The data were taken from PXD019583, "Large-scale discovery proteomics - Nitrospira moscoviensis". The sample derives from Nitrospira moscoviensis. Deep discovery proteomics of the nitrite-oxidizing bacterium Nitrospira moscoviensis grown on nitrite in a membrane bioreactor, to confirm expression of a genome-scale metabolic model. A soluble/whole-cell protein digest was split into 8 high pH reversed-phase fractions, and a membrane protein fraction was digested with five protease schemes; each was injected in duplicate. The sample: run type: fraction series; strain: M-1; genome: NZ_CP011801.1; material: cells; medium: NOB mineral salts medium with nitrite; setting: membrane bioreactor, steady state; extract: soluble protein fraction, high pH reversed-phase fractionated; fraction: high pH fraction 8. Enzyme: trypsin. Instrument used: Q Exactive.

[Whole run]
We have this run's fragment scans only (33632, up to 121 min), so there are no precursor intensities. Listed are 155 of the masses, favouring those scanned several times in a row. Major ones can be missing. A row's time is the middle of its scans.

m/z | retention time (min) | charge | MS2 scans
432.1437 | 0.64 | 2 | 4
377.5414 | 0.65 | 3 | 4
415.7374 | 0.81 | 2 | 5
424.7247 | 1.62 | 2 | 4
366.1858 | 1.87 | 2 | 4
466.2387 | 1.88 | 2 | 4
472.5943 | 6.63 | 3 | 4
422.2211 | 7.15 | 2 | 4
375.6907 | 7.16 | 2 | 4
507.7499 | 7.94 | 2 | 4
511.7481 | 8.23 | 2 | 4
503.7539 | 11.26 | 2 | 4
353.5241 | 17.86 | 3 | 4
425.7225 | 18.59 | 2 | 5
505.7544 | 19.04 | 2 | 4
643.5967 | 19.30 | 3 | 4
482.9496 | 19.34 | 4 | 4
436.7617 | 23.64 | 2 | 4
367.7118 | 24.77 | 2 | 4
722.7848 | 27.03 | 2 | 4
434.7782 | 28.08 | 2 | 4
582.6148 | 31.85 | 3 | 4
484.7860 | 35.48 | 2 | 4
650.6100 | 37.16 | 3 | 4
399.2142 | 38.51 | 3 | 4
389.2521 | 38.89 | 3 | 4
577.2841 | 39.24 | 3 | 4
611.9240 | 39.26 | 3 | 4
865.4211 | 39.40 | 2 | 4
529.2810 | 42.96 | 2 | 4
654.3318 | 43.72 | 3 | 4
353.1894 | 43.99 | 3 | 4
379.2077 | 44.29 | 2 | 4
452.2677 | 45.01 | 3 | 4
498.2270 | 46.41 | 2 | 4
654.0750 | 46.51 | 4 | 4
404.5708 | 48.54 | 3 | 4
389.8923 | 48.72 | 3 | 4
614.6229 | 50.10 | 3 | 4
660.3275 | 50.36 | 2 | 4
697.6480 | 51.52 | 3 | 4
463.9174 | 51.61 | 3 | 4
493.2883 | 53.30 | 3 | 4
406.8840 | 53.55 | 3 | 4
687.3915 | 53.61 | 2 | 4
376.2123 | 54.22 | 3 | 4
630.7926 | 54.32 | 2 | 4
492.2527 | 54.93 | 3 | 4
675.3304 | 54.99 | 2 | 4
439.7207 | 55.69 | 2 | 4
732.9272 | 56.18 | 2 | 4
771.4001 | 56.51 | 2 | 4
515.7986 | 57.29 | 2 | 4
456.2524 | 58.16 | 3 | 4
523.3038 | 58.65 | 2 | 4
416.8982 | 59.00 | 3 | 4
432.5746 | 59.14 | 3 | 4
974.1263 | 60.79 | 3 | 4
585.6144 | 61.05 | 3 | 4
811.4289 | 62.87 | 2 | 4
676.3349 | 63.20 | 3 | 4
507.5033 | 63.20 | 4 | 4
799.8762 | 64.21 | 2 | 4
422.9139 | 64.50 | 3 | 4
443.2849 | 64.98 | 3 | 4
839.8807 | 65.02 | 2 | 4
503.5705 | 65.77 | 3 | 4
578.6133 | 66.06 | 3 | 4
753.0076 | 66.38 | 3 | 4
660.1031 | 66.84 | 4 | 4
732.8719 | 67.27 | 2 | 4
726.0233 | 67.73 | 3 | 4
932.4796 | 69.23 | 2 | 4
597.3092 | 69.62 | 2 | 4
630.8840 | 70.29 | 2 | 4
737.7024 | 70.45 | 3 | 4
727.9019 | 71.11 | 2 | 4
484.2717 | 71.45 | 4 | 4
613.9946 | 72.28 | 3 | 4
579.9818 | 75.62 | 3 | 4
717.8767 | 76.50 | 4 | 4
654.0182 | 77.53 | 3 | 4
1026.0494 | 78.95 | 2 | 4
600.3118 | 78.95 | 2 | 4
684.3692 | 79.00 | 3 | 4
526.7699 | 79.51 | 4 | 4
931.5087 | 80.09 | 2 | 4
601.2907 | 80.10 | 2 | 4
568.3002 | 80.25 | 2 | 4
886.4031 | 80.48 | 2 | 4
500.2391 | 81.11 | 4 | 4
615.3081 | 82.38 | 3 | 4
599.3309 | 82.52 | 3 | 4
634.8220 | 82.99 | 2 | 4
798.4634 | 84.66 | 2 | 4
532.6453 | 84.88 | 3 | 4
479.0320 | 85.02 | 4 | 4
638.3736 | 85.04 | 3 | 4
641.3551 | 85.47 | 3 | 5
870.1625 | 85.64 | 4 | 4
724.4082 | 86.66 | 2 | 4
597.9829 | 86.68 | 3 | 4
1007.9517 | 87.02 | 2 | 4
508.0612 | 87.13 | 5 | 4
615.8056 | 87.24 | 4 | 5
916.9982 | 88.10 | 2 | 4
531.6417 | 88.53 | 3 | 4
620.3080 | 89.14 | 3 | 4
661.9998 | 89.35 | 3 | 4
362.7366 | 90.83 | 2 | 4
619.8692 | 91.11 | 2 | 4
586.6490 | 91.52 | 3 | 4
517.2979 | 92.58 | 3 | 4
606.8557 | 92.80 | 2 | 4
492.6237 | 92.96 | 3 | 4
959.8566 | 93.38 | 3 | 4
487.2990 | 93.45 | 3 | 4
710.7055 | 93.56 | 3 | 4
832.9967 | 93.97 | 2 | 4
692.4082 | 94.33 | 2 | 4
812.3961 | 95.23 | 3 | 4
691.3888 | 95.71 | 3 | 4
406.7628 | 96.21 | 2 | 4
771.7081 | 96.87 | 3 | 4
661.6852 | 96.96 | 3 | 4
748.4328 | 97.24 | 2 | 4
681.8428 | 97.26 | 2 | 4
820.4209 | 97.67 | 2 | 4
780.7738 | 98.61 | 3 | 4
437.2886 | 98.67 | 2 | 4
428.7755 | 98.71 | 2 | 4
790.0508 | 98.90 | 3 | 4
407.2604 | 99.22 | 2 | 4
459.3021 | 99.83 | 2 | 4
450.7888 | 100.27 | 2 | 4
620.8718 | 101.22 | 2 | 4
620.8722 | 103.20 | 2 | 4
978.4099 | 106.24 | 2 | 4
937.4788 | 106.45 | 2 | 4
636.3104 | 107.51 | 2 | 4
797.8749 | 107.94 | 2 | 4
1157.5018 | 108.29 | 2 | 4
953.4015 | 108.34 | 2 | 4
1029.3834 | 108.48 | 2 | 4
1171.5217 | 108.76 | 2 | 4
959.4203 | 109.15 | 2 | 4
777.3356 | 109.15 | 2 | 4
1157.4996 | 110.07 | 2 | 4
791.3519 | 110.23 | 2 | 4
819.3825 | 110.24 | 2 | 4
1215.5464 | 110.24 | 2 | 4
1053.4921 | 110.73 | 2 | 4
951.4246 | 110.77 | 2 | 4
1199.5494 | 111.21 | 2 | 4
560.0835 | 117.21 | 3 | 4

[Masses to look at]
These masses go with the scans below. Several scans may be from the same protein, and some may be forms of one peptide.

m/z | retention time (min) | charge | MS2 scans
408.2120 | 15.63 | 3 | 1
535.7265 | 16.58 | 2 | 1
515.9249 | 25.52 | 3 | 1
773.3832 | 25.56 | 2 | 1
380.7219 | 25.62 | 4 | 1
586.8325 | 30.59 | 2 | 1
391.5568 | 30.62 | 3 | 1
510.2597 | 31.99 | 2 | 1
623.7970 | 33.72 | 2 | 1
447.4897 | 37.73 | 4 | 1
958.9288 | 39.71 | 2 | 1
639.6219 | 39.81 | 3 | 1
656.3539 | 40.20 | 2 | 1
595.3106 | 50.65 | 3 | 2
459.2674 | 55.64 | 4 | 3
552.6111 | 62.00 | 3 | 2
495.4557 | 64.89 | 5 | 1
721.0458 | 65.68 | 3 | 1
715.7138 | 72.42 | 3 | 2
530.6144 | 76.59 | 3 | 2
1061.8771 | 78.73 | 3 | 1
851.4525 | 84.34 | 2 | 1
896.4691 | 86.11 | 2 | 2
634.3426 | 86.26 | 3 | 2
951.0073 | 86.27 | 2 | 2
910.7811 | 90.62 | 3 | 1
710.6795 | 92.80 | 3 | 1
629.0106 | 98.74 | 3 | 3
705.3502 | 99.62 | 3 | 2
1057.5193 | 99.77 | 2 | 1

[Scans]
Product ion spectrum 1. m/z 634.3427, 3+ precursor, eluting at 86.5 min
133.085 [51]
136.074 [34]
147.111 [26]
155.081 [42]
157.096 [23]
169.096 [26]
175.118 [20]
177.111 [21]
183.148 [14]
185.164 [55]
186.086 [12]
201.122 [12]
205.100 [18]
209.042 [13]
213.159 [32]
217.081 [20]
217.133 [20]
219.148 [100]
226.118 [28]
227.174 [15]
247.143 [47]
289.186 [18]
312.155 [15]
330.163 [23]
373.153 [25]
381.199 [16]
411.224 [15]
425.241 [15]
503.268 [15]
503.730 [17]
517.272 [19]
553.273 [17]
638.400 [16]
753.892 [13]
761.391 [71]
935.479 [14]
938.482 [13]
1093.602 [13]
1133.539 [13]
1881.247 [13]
Interpretation: VLLSEILPAGM[+15.9949]PFANANK
Conf.: 90%
Source protein: DNA-directed RNA polymerase subunit beta' (rpoC, A0A0K2G9J9)
Annotated peaks:
m/z 147.11: y1
m/z 185.16: a2
m/z 213.16: b2
m/z 226.12: int PAG
m/z 312.16: int LSE-H2O
m/z 330.16: int LSE
m/z 373.15: int PAGM[+15.9949]
m/z 381.20: y7^2
m/z 517.27: y5
m/z 761.39: y7
m/z 1133.54: y11

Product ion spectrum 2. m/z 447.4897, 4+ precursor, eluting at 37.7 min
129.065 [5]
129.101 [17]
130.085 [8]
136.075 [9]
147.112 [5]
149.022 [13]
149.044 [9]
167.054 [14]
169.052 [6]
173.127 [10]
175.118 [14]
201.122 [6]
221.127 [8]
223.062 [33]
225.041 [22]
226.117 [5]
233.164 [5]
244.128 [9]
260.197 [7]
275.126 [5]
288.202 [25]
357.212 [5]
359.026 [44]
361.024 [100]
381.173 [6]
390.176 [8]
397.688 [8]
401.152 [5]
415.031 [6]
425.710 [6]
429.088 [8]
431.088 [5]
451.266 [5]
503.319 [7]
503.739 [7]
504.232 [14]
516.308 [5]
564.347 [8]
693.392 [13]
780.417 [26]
Interpretation: QTGHRDTVEFLDKIK
Conf.: 60%
Next best: anything else (40%)
Source protein: DNA-directed RNA polymerase subunit beta' (rpoC, A0A0K2G9J9), if the peptide is right
Annotated peaks:
m/z 129.10: y1-H2O
m/z 130.09: y1-NH3
m/z 147.11: y1
m/z 260.20: y2
m/z 390.18: b7-NH3^2
m/z 503.32: y4
m/z 503.74: b9-H2O^2
m/z 504.23: b9-NH3^2

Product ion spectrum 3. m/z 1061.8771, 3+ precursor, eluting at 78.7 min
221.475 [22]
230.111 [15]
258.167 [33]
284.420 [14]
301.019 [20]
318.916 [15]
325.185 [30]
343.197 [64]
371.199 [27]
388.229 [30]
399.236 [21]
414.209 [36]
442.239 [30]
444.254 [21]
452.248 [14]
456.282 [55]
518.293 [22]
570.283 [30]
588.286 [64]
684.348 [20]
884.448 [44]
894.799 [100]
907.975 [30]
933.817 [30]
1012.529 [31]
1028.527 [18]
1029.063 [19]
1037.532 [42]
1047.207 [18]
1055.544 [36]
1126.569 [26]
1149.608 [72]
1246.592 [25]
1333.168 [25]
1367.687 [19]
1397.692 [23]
Interpretation: LAAEDIRDPVTGEIIVSRNEEINEELTR as its M+2 isotope
Conf.: 60%
Next best: anything else (40%)
Source protein: DNA-directed RNA polymerase subunit beta' (rpoC, A0A0K2G9J9), if the peptide is right
Annotated peaks:
m/z 518.29: y4
m/z 684.35: b13^2
m/z 884.45: b8
m/z 907.98: y15^2
m/z 1055.54: prec-NH3^3
m/z 1149.61: y20^2
m/z 1246.59: y10
m/z 1333.17: y23-NH3^2
m/z 1367.69: b13

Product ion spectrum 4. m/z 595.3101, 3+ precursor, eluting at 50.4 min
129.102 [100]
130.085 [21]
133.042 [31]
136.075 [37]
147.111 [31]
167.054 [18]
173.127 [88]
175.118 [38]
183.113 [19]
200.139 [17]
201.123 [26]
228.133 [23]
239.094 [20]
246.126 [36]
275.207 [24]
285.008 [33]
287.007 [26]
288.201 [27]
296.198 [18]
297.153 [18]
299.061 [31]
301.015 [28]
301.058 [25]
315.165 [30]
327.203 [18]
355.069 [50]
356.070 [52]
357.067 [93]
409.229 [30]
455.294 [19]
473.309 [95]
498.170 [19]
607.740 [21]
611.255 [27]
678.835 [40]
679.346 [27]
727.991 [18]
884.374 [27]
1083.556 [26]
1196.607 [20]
Interpretation: AGVSIC[+57.0215]IDNMHIPTKK
Conf.: 90%
Source protein: DNA-directed RNA polymerase subunit beta' (rpoC, A0A0K2G9J9)
Annotated peaks:
m/z 129.10: y1-H2O
m/z 130.09: y1-NH3
m/z 133.04: imm. C(cam)
m/z 147.11: y1
m/z 200.14: a3
m/z 228.13: b3
m/z 275.21: y2
m/z 297.15: b4-H2O
m/z 315.17: b4
m/z 327.20: int PTK
m/z 455.29: y4-H2O
m/z 473.31: y4
m/z 678.84: y11^2
m/z 1083.56: y9

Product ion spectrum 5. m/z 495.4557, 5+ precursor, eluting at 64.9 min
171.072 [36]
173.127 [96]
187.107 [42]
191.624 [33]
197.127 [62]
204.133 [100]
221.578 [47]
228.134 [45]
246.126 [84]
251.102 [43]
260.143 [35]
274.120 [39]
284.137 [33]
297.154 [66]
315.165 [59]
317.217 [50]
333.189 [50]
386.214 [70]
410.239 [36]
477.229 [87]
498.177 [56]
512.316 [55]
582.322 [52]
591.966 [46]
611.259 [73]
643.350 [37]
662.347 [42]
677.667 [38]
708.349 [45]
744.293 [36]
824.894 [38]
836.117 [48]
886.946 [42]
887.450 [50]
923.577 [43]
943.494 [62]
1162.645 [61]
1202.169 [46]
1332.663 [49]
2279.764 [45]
Relative to scan 4, the neutral mass is about 689.33 Da heavier. The peaks in common include scan 4's b3 and b4. Moved by the same mass: that scan's y4 to 1162.65 (y10 here).
Interpretation: AGVSIC[+57.0215]IDNMHIPTKKEDFIGK
Conf.: 90%
Source protein: DNA-directed RNA polymerase subunit beta' (rpoC, A0A0K2G9J9)
Annotated peaks:
m/z 187.11: y2-NH3
m/z 204.13: y2
m/z 228.13: b3
m/z 297.15: b4-H2O
m/z 315.17: b4
m/z 317.22: y3
m/z 410.24: b5-H2O
m/z 498.18: int DNMH
m/z 708.35: y6
m/z 886.95: y15^2
m/z 887.45: y15^2+i
m/z 943.49: y16^2
m/z 1162.65: y10

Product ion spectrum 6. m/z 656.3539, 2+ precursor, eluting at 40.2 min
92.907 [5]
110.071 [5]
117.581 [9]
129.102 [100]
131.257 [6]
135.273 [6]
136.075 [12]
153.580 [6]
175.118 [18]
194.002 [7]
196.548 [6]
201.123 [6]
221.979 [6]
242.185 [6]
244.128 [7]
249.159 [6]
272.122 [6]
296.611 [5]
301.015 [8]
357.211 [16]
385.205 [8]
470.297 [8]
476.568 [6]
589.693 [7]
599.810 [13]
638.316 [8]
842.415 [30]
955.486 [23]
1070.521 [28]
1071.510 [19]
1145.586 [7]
Interpretation: IKDIGFQYATR
Conf.: 99%
Source protein: DNA-directed RNA polymerase subunit beta' (rpoC, A0A0K2G9J9)
Annotated peaks:
m/z 136.08: imm. Y
m/z 175.12: y1
m/z 242.19: b2
m/z 244.13: int KD
m/z 357.21: b3
m/z 470.30: b4
m/z 599.81: y10^2
m/z 638.32: y5
m/z 842.42: y7
m/z 955.49: y8
m/z 1070.52: y9

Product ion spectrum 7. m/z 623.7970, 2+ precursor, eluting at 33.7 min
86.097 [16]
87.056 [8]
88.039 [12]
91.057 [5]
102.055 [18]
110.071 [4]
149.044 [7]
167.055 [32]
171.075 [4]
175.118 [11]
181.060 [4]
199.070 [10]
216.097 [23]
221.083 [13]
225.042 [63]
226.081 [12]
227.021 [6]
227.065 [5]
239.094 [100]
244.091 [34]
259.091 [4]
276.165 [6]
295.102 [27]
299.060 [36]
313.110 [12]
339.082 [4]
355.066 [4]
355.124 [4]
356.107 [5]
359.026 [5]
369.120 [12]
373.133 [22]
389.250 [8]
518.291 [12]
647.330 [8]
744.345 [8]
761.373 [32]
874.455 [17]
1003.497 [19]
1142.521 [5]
Interpretation: NEEINEELTR
Conf.: 99%
Source protein: DNA-directed RNA polymerase subunit beta' (rpoC, A0A0K2G9J9)
Annotated peaks:
m/z 86.10: imm. L/I
m/z 87.06: a1
m/z 102.06: imm. E
m/z 175.12: y1
m/z 216.10: a2
m/z 226.08: b2-H2O
m/z 227.07: b2-NH3
m/z 244.09: b2
m/z 276.17: y2
m/z 355.12: b3-H2O
m/z 356.11: b3-NH3
m/z 373.13: b3
m/z 389.25: y3
m/z 518.29: y4
m/z 647.33: y5
m/z 744.35: y6-NH3
m/z 761.37: y6
m/z 874.46: y7
m/z 1003.50: y8

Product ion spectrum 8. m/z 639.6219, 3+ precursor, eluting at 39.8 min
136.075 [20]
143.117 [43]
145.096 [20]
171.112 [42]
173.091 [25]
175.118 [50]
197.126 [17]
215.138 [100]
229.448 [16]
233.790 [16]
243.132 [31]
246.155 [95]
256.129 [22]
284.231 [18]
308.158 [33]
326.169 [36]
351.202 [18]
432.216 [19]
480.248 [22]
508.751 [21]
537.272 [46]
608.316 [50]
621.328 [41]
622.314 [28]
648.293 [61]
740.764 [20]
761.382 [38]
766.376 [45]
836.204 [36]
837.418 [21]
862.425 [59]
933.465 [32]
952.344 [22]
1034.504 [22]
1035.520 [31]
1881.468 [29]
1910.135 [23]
Interpretation: AVMC[+57.0215]ASTGNTSASAAAYGAR
Conf.: 90%
Source protein: Threonine synthase (thrC, A0A0K2GIS5)
Annotated peaks:
m/z 136.08: imm. Y
m/z 143.12: a2
m/z 171.11: b2
m/z 175.12: y1
m/z 246.16: y2
m/z 537.27: y5
m/z 608.32: y6
m/z 766.38: y8
m/z 837.42: y9
Probable co-eluting peptide: ELTATISEADAR, charge 2, m/z 638.82; its peaks: b2 243.13, y4 432.22, y6 648.29, y8 862.43, y9 933.47, y10 1034.50

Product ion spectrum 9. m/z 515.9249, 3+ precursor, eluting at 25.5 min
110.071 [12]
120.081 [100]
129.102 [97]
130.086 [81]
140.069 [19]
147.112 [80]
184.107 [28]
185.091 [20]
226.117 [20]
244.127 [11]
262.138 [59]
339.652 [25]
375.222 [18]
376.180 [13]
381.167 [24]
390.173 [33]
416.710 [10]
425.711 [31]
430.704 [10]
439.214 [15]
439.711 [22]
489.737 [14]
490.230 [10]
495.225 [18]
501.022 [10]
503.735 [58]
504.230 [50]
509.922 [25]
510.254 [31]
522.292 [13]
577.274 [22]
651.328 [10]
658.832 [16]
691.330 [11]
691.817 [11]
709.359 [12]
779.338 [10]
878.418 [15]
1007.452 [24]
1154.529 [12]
Interpretation: QTGHRDTVEFLDK
Conf.: 99%
Source protein: DNA-directed RNA polymerase subunit beta' (rpoC, A0A0K2G9J9)
Annotated peaks:
m/z 110.07: imm. H
m/z 120.08: imm. F
m/z 129.10: y1-H2O
m/z 130.09: y1-NH3
m/z 147.11: y1
m/z 244.13: y2-H2O
m/z 262.14: y2
m/z 339.65: b6-NH3^2
m/z 375.22: y3
m/z 390.17: b7-NH3^2
m/z 439.21: b8-H2O^2
m/z 439.71: b8-NH3^2
m/z 503.74: b9-H2O^2
m/z 504.23: b9-NH3^2
m/z 509.92: prec-H2O^3
m/z 510.25: prec-NH3^3
m/z 522.29: y4
m/z 577.27: b10-H2O^2
m/z 651.33: y5
m/z 658.83: y11^2
m/z 691.33: b12-H2O^2
m/z 691.82: b12-NH3^2
m/z 709.36: y12^2
m/z 779.34: b7-NH3
m/z 878.42: b8-NH3
m/z 1007.45: b9-NH3
m/z 1154.53: b10-NH3

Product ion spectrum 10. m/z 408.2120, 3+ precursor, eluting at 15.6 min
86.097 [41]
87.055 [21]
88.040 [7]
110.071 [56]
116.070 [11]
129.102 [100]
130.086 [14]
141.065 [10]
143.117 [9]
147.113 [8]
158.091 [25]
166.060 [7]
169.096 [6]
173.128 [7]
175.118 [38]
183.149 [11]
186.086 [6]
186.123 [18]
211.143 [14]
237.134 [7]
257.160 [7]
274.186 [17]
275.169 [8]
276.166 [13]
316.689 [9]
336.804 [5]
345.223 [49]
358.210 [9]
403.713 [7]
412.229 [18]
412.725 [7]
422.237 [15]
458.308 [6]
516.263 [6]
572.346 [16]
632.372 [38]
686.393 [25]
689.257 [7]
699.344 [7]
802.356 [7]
Interpretation: NADVHNGGIAVR
Conf.: 99%
Source protein: DNA-directed RNA polymerase subunit beta' (rpoC, A0A0K2G9J9)
Annotated peaks:
m/z 86.10: imm. L/I
m/z 87.06: a1
m/z 88.04: imm. D
m/z 110.07: imm. H
m/z 158.09: a2
m/z 175.12: y1
m/z 186.09: b2
m/z 237.13: int VH
m/z 257.16: y2-NH3
m/z 274.19: y2
m/z 345.22: y3
m/z 403.71: y8-NH3^2
m/z 412.23: y8^2
m/z 458.31: y4
m/z 572.35: y6
m/z 686.39: y7

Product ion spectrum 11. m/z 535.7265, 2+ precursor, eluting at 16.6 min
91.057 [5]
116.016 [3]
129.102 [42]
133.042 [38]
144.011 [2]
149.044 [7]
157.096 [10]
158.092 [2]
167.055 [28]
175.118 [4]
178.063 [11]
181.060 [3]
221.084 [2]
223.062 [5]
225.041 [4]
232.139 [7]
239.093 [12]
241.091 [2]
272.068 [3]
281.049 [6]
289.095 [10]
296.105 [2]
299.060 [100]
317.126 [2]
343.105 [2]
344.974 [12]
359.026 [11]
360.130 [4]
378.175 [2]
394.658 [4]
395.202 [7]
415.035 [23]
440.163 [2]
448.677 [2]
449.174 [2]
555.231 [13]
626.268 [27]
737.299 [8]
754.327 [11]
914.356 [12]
Interpretation: GVC[+57.0215]QAC[+57.0215]YGR
Conf.: 99%
Source protein: DNA-directed RNA polymerase subunit beta' (rpoC, A0A0K2G9J9)
Annotated peaks:
m/z 129.10: a2
m/z 133.04: imm. C(cam)
m/z 157.10: b2
m/z 158.09: y1-NH3
m/z 175.12: y1
m/z 232.14: y2
m/z 317.13: b3
m/z 360.13: int C[+57.0215]QA
m/z 378.18: y3-NH3
m/z 395.20: y3
m/z 555.23: y4
m/z 626.27: y5
m/z 737.30: y6-NH3
m/z 754.33: y6
m/z 914.36: y7

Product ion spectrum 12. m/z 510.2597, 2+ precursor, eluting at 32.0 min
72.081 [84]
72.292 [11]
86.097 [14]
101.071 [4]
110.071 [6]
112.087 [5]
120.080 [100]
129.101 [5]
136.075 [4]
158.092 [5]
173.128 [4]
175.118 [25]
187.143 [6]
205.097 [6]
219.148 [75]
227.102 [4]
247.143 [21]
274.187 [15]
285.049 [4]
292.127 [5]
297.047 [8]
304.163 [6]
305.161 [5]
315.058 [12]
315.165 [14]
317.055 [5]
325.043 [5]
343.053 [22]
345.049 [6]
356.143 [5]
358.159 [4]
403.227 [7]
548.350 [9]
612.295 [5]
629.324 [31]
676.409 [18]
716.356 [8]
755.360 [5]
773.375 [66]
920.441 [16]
Interpretation: VFGSPEEVR
Conf.: 99%
Source protein: DNA-directed RNA polymerase subunit beta' (rpoC, A0A0K2G9J9)
Annotated peaks:
m/z 72.08: imm. V
m/z 112.09: imm. R-NH3
m/z 120.08: imm. F
m/z 158.09: y1-NH3
m/z 175.12: y1
m/z 205.10: int FG
m/z 219.15: a2
m/z 227.10: int PE
m/z 247.14: b2
m/z 274.19: y2
m/z 292.13: int FGS
m/z 304.16: b3
m/z 315.17: y5^2
m/z 356.14: int PEE
m/z 358.16: int EEV
m/z 403.23: y3
m/z 612.30: y5-NH3
m/z 629.32: y5
m/z 716.36: y6
m/z 755.36: y7-H2O
m/z 773.38: y7
m/z 920.44: y8

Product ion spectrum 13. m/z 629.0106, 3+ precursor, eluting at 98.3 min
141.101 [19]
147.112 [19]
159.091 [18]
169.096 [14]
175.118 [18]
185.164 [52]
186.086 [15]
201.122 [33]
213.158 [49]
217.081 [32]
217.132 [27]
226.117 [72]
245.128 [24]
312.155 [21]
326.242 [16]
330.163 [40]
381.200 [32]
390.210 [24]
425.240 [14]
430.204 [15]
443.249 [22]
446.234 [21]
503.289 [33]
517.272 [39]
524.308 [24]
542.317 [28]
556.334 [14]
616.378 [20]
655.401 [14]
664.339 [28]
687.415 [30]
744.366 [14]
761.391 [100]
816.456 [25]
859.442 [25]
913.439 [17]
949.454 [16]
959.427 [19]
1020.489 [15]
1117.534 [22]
Relative to scan 1, this peptide measures about 16.00 Da lighter. The peaks in common include that scan's b2, y1, y5, y7 and y7^2. Shifted by that mass: that scan's y11 to 1117.53.
Interpretation: VLLSEILPAGMPFANANK
Conf.: 99%
Source protein: DNA-directed RNA polymerase subunit beta' (rpoC, A0A0K2G9J9)
Annotated peaks:
m/z 141.10: int PA-CO
m/z 147.11: y1
m/z 169.10: int PA
m/z 185.16: a2
m/z 186.09: int AN
m/z 201.12: int LS
m/z 213.16: b2
m/z 217.08: int SE
m/z 217.13: int PF-CO
m/z 226.12: int PAG
m/z 245.13: int PF
m/z 312.16: int LSE-H2O
m/z 326.24: b3
m/z 330.16: int LSE
m/z 381.20: y7^2
m/z 430.20: int PFAN
m/z 443.25: int LLSE
m/z 446.23: y4
m/z 517.27: y5
m/z 524.31: b5-H2O
m/z 542.32: b5
m/z 655.40: b6
m/z 664.34: y6
m/z 744.37: y7-NH3
m/z 761.39: y7
m/z 949.45: y9
m/z 1020.49: y10
m/z 1117.53: y11

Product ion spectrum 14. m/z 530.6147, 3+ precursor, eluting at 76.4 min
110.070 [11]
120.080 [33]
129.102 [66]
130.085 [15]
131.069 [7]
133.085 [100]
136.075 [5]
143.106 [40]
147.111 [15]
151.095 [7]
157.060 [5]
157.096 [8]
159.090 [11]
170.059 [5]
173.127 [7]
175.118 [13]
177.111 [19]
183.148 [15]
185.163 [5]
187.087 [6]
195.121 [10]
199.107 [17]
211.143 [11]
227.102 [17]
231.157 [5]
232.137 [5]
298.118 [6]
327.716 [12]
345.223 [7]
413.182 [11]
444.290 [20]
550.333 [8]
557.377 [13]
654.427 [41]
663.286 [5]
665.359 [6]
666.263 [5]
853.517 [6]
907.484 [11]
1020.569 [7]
Interpretation: MMGFQAAGAAPIVLGR
Conf.: 99%
Source protein: Threonine synthase (thrC, A0A0K2GIS5)
Annotated peaks:
m/z 120.08: imm. F
m/z 175.12: y1
m/z 232.14: y2
m/z 327.72: y6^2
m/z 345.22: y3
m/z 444.29: y4
m/z 557.38: y5
m/z 654.43: y6
m/z 666.26: b6
m/z 853.52: y9

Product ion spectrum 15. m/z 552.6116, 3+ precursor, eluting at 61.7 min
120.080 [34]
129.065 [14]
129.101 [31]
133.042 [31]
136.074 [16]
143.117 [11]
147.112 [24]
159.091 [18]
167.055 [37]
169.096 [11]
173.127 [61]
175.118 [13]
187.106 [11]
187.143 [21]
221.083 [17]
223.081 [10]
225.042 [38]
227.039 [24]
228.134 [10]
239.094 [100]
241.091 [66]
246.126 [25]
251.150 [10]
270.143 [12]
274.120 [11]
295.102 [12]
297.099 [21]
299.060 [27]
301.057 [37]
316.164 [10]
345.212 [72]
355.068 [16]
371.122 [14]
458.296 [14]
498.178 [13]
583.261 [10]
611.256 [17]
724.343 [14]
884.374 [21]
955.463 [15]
Against scan 4, this peptide measures about 128.10 Da lighter. Recurring here: scan 4's b3 and y1. Shifted by that mass: scan 4's y4 to 345.21 (y3 here), y9 to 955.46 (y8 here).
Interpretation: AGVSIC[+57.0215]IDNMHIPTK
Conf.: 90%
Source protein: DNA-directed RNA polymerase subunit beta' (rpoC, A0A0K2G9J9)
Annotated peaks:
m/z 129.07: b2
m/z 129.10: y1-H2O
m/z 133.04: imm. C(cam)
m/z 147.11: y1
m/z 228.13: b3
m/z 345.21: y3
m/z 458.30: y4
m/z 955.46: y8

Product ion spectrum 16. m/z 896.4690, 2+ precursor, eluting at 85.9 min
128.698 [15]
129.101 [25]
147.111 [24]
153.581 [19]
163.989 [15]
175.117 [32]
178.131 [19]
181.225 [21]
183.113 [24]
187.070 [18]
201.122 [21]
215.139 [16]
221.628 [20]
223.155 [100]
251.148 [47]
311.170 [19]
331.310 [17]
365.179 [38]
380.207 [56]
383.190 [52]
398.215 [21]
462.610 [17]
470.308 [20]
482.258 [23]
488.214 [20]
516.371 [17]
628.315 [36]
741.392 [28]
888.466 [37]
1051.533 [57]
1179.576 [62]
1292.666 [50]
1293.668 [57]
Interpretation: EGLTVLQYFISTHGAR
Conf.: 90%
Source protein: DNA-directed RNA polymerase subunit beta' (rpoC, A0A0K2G9J9)
Annotated peaks:
m/z 175.12: y1
m/z 187.07: b2
m/z 383.19: b4-H2O
m/z 482.26: b5-H2O
m/z 628.32: y6
m/z 741.39: y7
m/z 888.47: y8
m/z 1051.53: b9
m/z 1179.58: y10
m/z 1292.67: y11
m/z 1293.67: y11+i

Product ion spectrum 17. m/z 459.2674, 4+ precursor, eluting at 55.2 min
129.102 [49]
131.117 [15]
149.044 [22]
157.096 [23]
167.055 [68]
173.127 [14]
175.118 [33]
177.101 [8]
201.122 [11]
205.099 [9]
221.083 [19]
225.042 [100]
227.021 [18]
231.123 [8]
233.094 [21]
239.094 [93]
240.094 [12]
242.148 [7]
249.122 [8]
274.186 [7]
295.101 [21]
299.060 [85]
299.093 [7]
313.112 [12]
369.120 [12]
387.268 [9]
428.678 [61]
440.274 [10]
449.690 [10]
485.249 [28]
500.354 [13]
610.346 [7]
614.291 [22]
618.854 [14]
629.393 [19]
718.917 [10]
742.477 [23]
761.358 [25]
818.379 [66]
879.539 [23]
Interpretation: LQGVSINDKHIEIIVR
Conf.: 99%
Source protein: DNA-directed RNA polymerase subunit beta' (rpoC, A0A0K2G9J9)
Annotated peaks:
m/z 175.12: y1
m/z 242.15: b2
m/z 274.19: y2
m/z 387.27: y3
m/z 440.27: y7^2
m/z 500.35: y4
m/z 610.35: y10-NH3^2
m/z 618.85: y10^2
m/z 629.39: y5
m/z 718.92: y12^2
m/z 742.48: y6
m/z 879.54: y7

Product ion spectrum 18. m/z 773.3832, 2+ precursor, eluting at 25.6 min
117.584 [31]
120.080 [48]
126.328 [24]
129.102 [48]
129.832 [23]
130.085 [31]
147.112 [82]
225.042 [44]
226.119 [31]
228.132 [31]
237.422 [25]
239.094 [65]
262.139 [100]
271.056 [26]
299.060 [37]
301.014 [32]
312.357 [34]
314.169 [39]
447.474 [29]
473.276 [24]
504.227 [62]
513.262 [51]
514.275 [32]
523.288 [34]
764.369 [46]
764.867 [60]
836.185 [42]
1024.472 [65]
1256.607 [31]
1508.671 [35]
Interpretation: QTGHRDTVEFLDK
Conf.: 90%
Source protein: DNA-directed RNA polymerase subunit beta' (rpoC, A0A0K2G9J9)
Annotated peaks:
m/z 120.08: imm. F
m/z 129.10: y1-H2O
m/z 130.09: y1-NH3
m/z 147.11: y1
m/z 262.14: y2
m/z 504.23: b9-NH3^2
m/z 764.37: prec-H2O^2
m/z 764.87: prec-NH3^2
m/z 1024.47: b9

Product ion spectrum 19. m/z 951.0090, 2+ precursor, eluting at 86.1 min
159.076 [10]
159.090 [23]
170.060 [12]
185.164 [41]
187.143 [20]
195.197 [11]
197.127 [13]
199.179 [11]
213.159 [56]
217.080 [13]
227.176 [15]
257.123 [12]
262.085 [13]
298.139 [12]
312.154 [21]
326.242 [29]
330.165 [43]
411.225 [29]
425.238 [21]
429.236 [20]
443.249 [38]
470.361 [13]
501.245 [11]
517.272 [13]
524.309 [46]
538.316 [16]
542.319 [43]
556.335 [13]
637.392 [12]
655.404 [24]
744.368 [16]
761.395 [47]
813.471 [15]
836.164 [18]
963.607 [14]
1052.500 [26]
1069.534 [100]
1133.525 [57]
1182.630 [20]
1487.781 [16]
Same neutral mass as scan 1, at another charge and at about the same time. The peaks in common include that scan's b2, y5, y7 and y11.
Interpretation: VLLSEILPAGM[+15.9949]PFANANK
Conf.: 90%
Source protein: DNA-directed RNA polymerase subunit beta' (rpoC, A0A0K2G9J9)
Annotated peaks:
m/z 185.16: a2
m/z 213.16: b2
m/z 257.12: int ANA
m/z 312.15: int LSE-H2O
m/z 326.24: b3
m/z 330.17: int LSE
m/z 443.25: int LLSE
m/z 501.25: int PFANA
m/z 517.27: y5
m/z 524.31: b5-H2O
m/z 542.32: b5
m/z 637.39: b6-H2O
m/z 655.40: b6
m/z 744.37: y7-NH3
m/z 761.40: y7
m/z 1133.53: y11
m/z 1182.63: y12-CH4SO

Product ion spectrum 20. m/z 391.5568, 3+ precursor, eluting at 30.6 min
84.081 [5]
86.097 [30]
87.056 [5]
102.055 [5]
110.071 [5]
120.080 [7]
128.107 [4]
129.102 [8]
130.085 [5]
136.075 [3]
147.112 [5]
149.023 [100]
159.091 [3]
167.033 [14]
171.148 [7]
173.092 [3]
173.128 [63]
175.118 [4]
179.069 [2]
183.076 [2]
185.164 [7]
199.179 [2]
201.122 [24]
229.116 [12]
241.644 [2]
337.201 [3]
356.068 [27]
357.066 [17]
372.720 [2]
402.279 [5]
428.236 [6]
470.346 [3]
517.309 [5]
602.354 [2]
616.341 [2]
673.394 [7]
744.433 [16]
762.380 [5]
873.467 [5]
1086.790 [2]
Interpretation: SIVEAGVDRVK
Conf.: 99%
Source protein: DNA-directed RNA polymerase subunit beta' (rpoC, A0A0K2G9J9)
Annotated peaks:
m/z 84.08: imm. K-NH3
m/z 86.10: imm. L/I
m/z 102.06: imm. E
m/z 129.10: y1-H2O
m/z 130.09: y1-NH3
m/z 147.11: y1
m/z 173.13: a2
m/z 201.12: b2
m/z 229.12: int VE
m/z 337.20: y6^2
m/z 372.72: y7^2
m/z 402.28: y3
m/z 428.24: y8-H2O^2
m/z 517.31: y4
m/z 673.39: y6
m/z 744.43: y7
m/z 873.47: y8

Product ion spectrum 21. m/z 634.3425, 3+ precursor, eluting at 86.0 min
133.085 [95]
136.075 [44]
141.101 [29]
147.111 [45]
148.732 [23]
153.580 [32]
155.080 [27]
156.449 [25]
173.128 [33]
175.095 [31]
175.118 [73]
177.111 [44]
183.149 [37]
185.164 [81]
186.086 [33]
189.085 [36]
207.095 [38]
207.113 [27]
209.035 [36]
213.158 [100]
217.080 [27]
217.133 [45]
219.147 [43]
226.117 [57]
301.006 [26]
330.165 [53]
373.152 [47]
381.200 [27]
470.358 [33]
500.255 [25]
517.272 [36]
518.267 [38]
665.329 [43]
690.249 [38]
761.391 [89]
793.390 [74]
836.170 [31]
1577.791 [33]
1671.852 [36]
Same precursor as scan 1 and at about the same time. Shared peaks include that scan's b2, y1, y5, y7 and y7^2.
Interpretation: VLLSEILPAGM[+15.9949]PFANANK
Conf.: 60%
Next best: anything else (40%)
Source protein: DNA-directed RNA polymerase subunit beta' (rpoC, A0A0K2G9J9), if the peptide is right
Annotated peaks:
m/z 147.11: y1
m/z 185.16: a2
m/z 213.16: b2
m/z 226.12: int PAG
m/z 330.17: int LSE
m/z 373.15: int PAGM[+15.9949]
m/z 381.20: y7^2
m/z 517.27: y5
m/z 761.39: y7
m/z 1671.85: y16-NH3

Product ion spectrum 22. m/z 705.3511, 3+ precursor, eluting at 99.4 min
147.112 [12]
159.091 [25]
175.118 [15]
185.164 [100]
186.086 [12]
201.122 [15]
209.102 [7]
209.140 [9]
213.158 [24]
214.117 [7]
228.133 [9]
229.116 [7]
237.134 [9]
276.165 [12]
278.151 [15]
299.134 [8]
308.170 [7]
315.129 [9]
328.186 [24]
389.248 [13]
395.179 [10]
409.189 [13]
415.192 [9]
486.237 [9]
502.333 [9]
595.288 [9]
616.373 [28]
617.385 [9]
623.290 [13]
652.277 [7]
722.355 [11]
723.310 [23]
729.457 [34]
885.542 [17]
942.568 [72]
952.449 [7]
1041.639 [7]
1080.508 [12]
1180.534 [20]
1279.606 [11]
Interpretation: VIDIWAHVTEQVANEMMK
Conf.: 99%
Source protein: DNA-directed RNA polymerase subunit beta' (rpoC, A0A0K2G9J9)
Annotated peaks:
m/z 147.11: y1
m/z 159.09: imm. W
m/z 185.16: a2
m/z 186.09: int AN
m/z 201.12: int VT
m/z 209.10: int AH
m/z 209.14: int HV-CO
m/z 213.16: b2
m/z 228.13: int QV
m/z 229.12: int ID
m/z 237.13: int HV
m/z 278.15: y2
m/z 308.17: int AHV
m/z 315.13: int ANE
m/z 328.19: b3
m/z 395.18: int WAH
m/z 409.19: y3
m/z 415.19: int DIW
m/z 652.28: y5
m/z 723.31: y6
m/z 1180.53: y10
m/z 1279.61: y11
Probable co-eluting peptide: GSGQLLYGPSNVGGVLNLITR, charge 3, m/z 705.72; its peaks: y1 175.12, y2 276.17, y3 389.25, y4 502.33, y5 616.37, y6 729.46, y8 885.54, y9 942.57, y10 1041.64

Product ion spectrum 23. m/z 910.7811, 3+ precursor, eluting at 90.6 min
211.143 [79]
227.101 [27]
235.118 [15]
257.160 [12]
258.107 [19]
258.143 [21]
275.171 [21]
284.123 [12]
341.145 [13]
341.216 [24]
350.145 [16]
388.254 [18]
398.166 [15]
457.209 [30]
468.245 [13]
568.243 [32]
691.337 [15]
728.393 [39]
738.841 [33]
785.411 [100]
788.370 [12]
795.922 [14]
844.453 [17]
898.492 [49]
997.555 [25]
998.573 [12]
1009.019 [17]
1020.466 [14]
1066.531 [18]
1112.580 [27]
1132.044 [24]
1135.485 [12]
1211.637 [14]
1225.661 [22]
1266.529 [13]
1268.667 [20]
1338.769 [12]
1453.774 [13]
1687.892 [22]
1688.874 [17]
Interpretation: AGEPLMDGSANPHDILDVLGPNELQK
Conf.: 99%
Source protein: DNA-directed RNA polymerase subunit beta' (rpoC, A0A0K2G9J9)
Annotated peaks:
m/z 211.14: int PL
m/z 227.10: int EP
m/z 235.12: int PH
m/z 257.16: y2-H2O
m/z 258.11: b3
m/z 258.14: y2-NH3
m/z 275.17: y2
m/z 284.12: int GEP
m/z 341.15: int PNE
m/z 350.15: int PHD
m/z 388.25: y3
m/z 398.17: int GPNE
m/z 457.21: int PLMD
m/z 468.25: b5
m/z 691.34: int PHDILD
m/z 728.39: y6
m/z 785.41: y7
m/z 795.92: y14^2
m/z 844.45: y15^2
m/z 898.49: y8
m/z 997.56: y9
m/z 1009.02: y19^2
m/z 1066.53: y20^2
m/z 1112.58: y10
m/z 1132.04: y21^2
m/z 1225.66: y11
m/z 1338.77: y12
m/z 1453.77: y13
m/z 1687.89: y15

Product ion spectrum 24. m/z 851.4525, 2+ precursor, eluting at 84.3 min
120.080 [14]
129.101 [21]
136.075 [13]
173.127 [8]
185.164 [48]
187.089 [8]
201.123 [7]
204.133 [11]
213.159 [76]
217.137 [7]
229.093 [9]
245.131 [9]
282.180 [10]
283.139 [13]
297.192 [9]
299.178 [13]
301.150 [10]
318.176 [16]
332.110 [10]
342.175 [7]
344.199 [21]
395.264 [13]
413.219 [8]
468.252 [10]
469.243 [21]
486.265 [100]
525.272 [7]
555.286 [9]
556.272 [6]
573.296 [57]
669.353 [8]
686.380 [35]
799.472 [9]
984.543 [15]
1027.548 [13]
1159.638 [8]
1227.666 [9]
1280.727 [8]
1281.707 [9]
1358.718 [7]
Interpretation: VLMMSINNILSPANGK
Conf.: 99%
Source protein: DNA-directed RNA polymerase subunit beta' (rpoC, A0A0K2G9J9)
Annotated peaks:
m/z 129.10: y1-H2O
m/z 173.13: int SI-CO
m/z 185.16: a2
m/z 201.12: int SI
m/z 204.13: y2
m/z 213.16: b2
m/z 217.14: int LM-CO
m/z 229.09: int NN
m/z 245.13: int LM
m/z 283.14: int PAN
m/z 301.15: y3-NH3
m/z 318.18: y3
m/z 342.18: int INN
m/z 344.20: b3
m/z 469.24: y5-NH3
m/z 486.27: y5
m/z 555.29: y6-H2O
m/z 556.27: y6-NH3
m/z 573.30: y6
m/z 669.35: y7-NH3
m/z 686.38: y7
m/z 1027.55: y10
m/z 1227.67: y12

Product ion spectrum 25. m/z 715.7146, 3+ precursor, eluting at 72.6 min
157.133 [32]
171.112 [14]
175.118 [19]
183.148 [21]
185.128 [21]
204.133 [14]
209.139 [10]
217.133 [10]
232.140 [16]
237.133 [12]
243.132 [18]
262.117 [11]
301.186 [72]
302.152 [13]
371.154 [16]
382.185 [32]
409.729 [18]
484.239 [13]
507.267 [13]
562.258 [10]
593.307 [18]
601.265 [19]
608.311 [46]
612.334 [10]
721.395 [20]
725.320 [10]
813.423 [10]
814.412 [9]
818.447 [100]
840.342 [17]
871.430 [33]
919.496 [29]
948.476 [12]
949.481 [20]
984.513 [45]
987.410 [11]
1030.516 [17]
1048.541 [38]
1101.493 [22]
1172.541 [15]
Interpretation: GLMAKPSGEIIETPITANFR
Conf.: 99%
Source protein: DNA-directed RNA polymerase subunit beta' (rpoC, A0A0K2G9J9)
Annotated peaks:
m/z 171.11: b2
m/z 175.12: y1
m/z 243.13: int EI
m/z 262.12: int NF
m/z 302.15: b3
m/z 371.15: int PSGE
m/z 409.73: y7^2
m/z 484.24: int PSGEI
m/z 507.27: y4
m/z 608.31: y5
m/z 721.40: y6
m/z 814.41: y15-NH3^2
m/z 818.45: y7
m/z 871.43: b9
m/z 919.50: y8
m/z 984.51: b10
m/z 1048.54: y9

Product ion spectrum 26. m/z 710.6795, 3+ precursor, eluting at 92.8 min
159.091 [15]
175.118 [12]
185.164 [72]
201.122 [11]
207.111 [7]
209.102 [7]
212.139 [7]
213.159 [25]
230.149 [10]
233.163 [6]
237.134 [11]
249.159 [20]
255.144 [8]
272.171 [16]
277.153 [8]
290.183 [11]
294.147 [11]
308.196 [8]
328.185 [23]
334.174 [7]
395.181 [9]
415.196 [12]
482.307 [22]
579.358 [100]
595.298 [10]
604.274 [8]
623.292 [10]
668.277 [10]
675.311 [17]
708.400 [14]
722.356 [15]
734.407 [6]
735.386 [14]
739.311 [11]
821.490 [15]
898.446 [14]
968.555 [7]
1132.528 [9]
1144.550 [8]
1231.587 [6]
Relative to scan 22, the neutral mass is about 15.99 Da heavier. Shared peaks include that scan's b2 and b3. Moved by the same mass: scan 22's y5 to 668.28, y6 to 739.31.
Interpretation: VIDIWAHVTEQVANEMM[+15.9949]K
Conf.: 80%
Next best: VIDIWAHVTEQVANEM[+15.9949]MK (5%)
Source protein: DNA-directed RNA polymerase subunit beta' (rpoC, A0A0K2G9J9)
Annotated peaks (first sequence):
m/z 159.09: imm. W
m/z 185.16: a2
m/z 213.16: b2
m/z 230.15: y2-CH4SO
m/z 294.15: y2
m/z 328.19: b3
m/z 395.18: int WAH
m/z 415.20: int DIW
m/z 604.27: y5-CH4SO
m/z 668.28: y5
m/z 675.31: y6-CH4SO
m/z 739.31: y6
m/z 1132.53: y10-CH4SO
m/z 1231.59: y11-CH4SO
Probable co-eluting peptide: KMAVSAFYYTFLEPPIPR, charge 3, m/z 710.70; its peaks: y1 175.12, y2 272.17, y4 482.31, y5 579.36, y6 708.40, b7 735.39, y7 821.49, b8 898.45, y8 968.56

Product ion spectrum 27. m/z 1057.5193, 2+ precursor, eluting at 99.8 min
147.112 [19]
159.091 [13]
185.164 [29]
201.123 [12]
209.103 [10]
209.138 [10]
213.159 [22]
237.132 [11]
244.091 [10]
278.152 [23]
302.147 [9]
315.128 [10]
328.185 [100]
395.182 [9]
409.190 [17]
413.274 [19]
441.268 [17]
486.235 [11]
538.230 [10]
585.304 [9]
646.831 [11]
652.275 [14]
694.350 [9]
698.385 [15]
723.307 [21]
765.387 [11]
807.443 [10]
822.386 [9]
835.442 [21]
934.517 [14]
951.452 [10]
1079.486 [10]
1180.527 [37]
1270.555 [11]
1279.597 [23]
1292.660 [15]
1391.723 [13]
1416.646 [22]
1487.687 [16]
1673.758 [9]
The same neutral mass as scan 22, in a different charge state and at about the same time. Recurring here: that scan's b3, y1, y2, y3, y5, y6, y10 and y11.
Interpretation: VIDIWAHVTEQVANEMMK
Conf.: 99%
Source protein: DNA-directed RNA polymerase subunit beta' (rpoC, A0A0K2G9J9)
Annotated peaks:
m/z 147.11: y1
m/z 159.09: imm. W
m/z 185.16: a2
m/z 201.12: int VT
m/z 209.10: int AH
m/z 209.14: int HV-CO
m/z 213.16: b2
m/z 237.13: int HV
m/z 244.09: int NE
m/z 278.15: y2
m/z 315.13: int ANE
m/z 328.19: b3
m/z 395.18: int WAH
m/z 409.19: y3
m/z 413.27: a4
m/z 441.27: b4
m/z 486.24: int DIWA
m/z 538.23: y4
m/z 646.83: b11^2
m/z 652.28: y5
m/z 698.39: b6
m/z 723.31: y6
m/z 807.44: a7
m/z 822.39: y7
m/z 835.44: b7
m/z 934.52: b8
m/z 951.45: y16^2
m/z 1079.49: y9
m/z 1180.53: y10
m/z 1279.60: y11
m/z 1292.66: b11
m/z 1391.72: b12
m/z 1416.65: y12
m/z 1487.69: y13
m/z 1673.76: y14

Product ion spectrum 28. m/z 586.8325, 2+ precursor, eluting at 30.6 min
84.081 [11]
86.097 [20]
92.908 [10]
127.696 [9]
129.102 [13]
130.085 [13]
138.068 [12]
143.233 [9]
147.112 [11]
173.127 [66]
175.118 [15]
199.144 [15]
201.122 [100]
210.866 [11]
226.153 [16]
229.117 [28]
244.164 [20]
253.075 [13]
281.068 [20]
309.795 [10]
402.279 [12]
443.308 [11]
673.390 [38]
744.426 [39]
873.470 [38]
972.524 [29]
Same neutral mass as scan 20, in a different charge state and at about the same time. The peaks in common include that scan's b2, y1, y3, y6, y7 and y8.
Interpretation: SIVEAGVDRVK
Conf.: 99%
Source protein: DNA-directed RNA polymerase subunit beta' (rpoC, A0A0K2G9J9)
Annotated peaks:
m/z 84.08: imm. K-NH3
m/z 86.10: imm. L/I
m/z 129.10: y1-H2O
m/z 130.09: y1-NH3
m/z 147.11: y1
m/z 173.13: a2
m/z 201.12: b2
m/z 229.12: int VE
m/z 402.28: y3
m/z 673.39: y6
m/z 744.43: y7
m/z 873.47: y8
m/z 972.52: y9

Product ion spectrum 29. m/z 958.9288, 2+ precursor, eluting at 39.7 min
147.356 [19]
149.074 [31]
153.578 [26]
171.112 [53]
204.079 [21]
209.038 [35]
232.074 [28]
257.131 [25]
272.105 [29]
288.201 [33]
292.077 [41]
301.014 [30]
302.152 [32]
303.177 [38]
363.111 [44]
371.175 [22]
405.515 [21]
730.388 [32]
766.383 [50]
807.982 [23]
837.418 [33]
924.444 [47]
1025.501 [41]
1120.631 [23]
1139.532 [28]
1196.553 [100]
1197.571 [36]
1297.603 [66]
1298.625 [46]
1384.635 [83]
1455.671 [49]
Same neutral mass as scan 8, in a different charge state and at about the same time. The peaks in common include that scan's b2, y8 and y9.
Interpretation: AVMC[+57.0215]ASTGNTSASAAAYGAR
Conf.: 99%
Source protein: Threonine synthase (thrC, A0A0K2GIS5)
Annotated peaks:
m/z 171.11: b2
m/z 204.08: int C[+57.0215]A-CO
m/z 232.07: int C[+57.0215]A
m/z 292.08: int MC[+57.0215]
m/z 302.15: b3
m/z 303.18: y3
m/z 363.11: int MC[+57.0215]A
m/z 766.38: y8
m/z 837.42: y9
m/z 924.44: y10
m/z 1025.50: y11
m/z 1139.53: y12
m/z 1196.55: y13
m/z 1297.60: y14
m/z 1384.64: y15
m/z 1455.67: y16

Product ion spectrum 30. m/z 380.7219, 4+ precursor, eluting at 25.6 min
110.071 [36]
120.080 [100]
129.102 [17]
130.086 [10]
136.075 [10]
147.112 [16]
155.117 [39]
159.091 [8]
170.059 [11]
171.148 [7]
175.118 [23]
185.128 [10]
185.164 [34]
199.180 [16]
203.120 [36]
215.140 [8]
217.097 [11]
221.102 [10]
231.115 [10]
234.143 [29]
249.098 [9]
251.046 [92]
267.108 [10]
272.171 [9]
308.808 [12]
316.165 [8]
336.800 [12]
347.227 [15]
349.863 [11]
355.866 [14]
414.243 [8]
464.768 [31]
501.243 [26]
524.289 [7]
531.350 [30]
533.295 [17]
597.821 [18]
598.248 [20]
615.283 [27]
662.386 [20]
Interpretation: VIIEHTGQTLRPR
Conf.: 99%
Source protein: DNA-directed RNA polymerase subunit beta' (rpoC, A0A0K2G9J9)
Annotated peaks:
m/z 110.07: imm. H
m/z 175.12: y1
m/z 185.16: a2
m/z 272.17: y2
m/z 355.87: y9^3
m/z 414.24: y7^2
m/z 464.77: y8^2
m/z 524.29: y9-H2O^2
m/z 533.30: y9^2
m/z 597.82: y10^2

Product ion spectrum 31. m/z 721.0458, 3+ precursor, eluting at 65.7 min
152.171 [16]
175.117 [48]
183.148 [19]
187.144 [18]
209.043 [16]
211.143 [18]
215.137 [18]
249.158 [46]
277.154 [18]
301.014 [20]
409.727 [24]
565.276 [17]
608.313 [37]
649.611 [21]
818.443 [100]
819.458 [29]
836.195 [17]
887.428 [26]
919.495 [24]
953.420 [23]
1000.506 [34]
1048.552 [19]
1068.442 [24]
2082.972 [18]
Relative to scan 25, the neutral mass is about 15.99 Da heavier. Shared peaks include scan 25's y1, y5, y7, y7^2, y8 and y9. Shifted by that mass: that scan's b9 to 887.43, b10 to 1000.51.
Interpretation: GLM[+15.9949]AKPSGEIIETPITANFR
Conf.: 90%
Source protein: DNA-directed RNA polymerase subunit beta' (rpoC, A0A0K2G9J9)
Annotated peaks:
m/z 175.12: y1
m/z 183.15: int PI-CO
m/z 187.14: int IT-CO
m/z 211.14: int PI
m/z 215.14: int IT
m/z 409.73: y7^2
m/z 608.31: y5
m/z 818.44: y7
m/z 887.43: b9
m/z 919.50: y8
m/z 1000.51: b10
m/z 1048.55: y9

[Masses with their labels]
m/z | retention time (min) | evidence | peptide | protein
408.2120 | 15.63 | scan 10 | NADVHNGGIAVR | rpoC
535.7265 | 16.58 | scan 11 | GVC[+57.0215]QAC[+57.0215]YGR | rpoC
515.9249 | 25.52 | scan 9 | QTGHRDTVEFLDK | rpoC
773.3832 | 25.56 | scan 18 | QTGHRDTVEFLDK | rpoC
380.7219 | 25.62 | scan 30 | VIIEHTGQTLRPR | rpoC
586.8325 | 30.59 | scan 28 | SIVEAGVDRVK | rpoC
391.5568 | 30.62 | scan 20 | SIVEAGVDRVK | rpoC
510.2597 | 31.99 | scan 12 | VFGSPEEVR | rpoC
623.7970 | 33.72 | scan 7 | NEEINEELTR | rpoC
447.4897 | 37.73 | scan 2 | QTGHRDTVEFLDKIK (uncertain) | rpoC, if the peptide is right
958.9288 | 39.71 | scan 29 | AVMC[+57.0215]ASTGNTSASAAAYGAR | thrC
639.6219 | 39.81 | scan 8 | AVMC[+57.0215]ASTGNTSASAAAYGAR | thrC
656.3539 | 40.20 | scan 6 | IKDIGFQYATR | rpoC
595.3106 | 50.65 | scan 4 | AGVSIC[+57.0215]IDNMHIPTKK | rpoC
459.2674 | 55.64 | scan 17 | LQGVSINDKHIEIIVR | rpoC
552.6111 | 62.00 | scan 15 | AGVSIC[+57.0215]IDNMHIPTK | rpoC
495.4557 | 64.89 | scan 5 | AGVSIC[+57.0215]IDNMHIPTKKEDFIGK | rpoC
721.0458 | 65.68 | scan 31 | GLM[+15.9949]AKPSGEIIETPITANFR | rpoC
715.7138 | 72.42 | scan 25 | GLMAKPSGEIIETPITANFR | rpoC
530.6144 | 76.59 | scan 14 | MMGFQAAGAAPIVLGR | thrC
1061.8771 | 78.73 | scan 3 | LAAEDIRDPVTGEIIVSRNEEINEELTR as its M+2 isotope (uncertain) | rpoC, if the peptide is right
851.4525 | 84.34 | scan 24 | VLMMSINNILSPANGK | rpoC
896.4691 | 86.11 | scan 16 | EGLTVLQYFISTHGAR | rpoC
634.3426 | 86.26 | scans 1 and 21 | VLLSEILPAGM[+15.9949]PFANANK | rpoC
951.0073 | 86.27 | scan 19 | VLLSEILPAGM[+15.9949]PFANANK | rpoC
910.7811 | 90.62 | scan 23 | AGEPLMDGSANPHDILDVLGPNELQK | rpoC
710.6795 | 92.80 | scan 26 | VIDIWAHVTEQVANEMM[+15.9949]K (site uncertain) | rpoC
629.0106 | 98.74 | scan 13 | VLLSEILPAGMPFANANK | rpoC
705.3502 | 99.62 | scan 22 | VIDIWAHVTEQVANEMMK | rpoC
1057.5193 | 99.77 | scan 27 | VIDIWAHVTEQVANEMMK | rpoC

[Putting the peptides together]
- Scans 1, 4, 5, 6, 7, 9, 10, 11, 12, 13, 15, 16, 17, 18, 19, 20, 22, 23, 24, 25, 26, 27, 28, 30 and 31: 18 peptides of DNA-directed RNA polymerase subunit beta' (rpoC, A0A0K2G9J9). These scans cover residues 483-498, 527-535, 565-582, 599-644, 670-687, 727-762, 843-863, 875-883, 950-961, 1054-1066, 1195-1220 and 1232-1247 of its 1395 residues. Scans 2, 3 and 21 may belong here too.
- Scans 8, 14 and 29: 2 peptides of Threonine synthase (thrC, A0A0K2GIS5). These scans cover residues 81-100 and 216-231 of its 352 residues.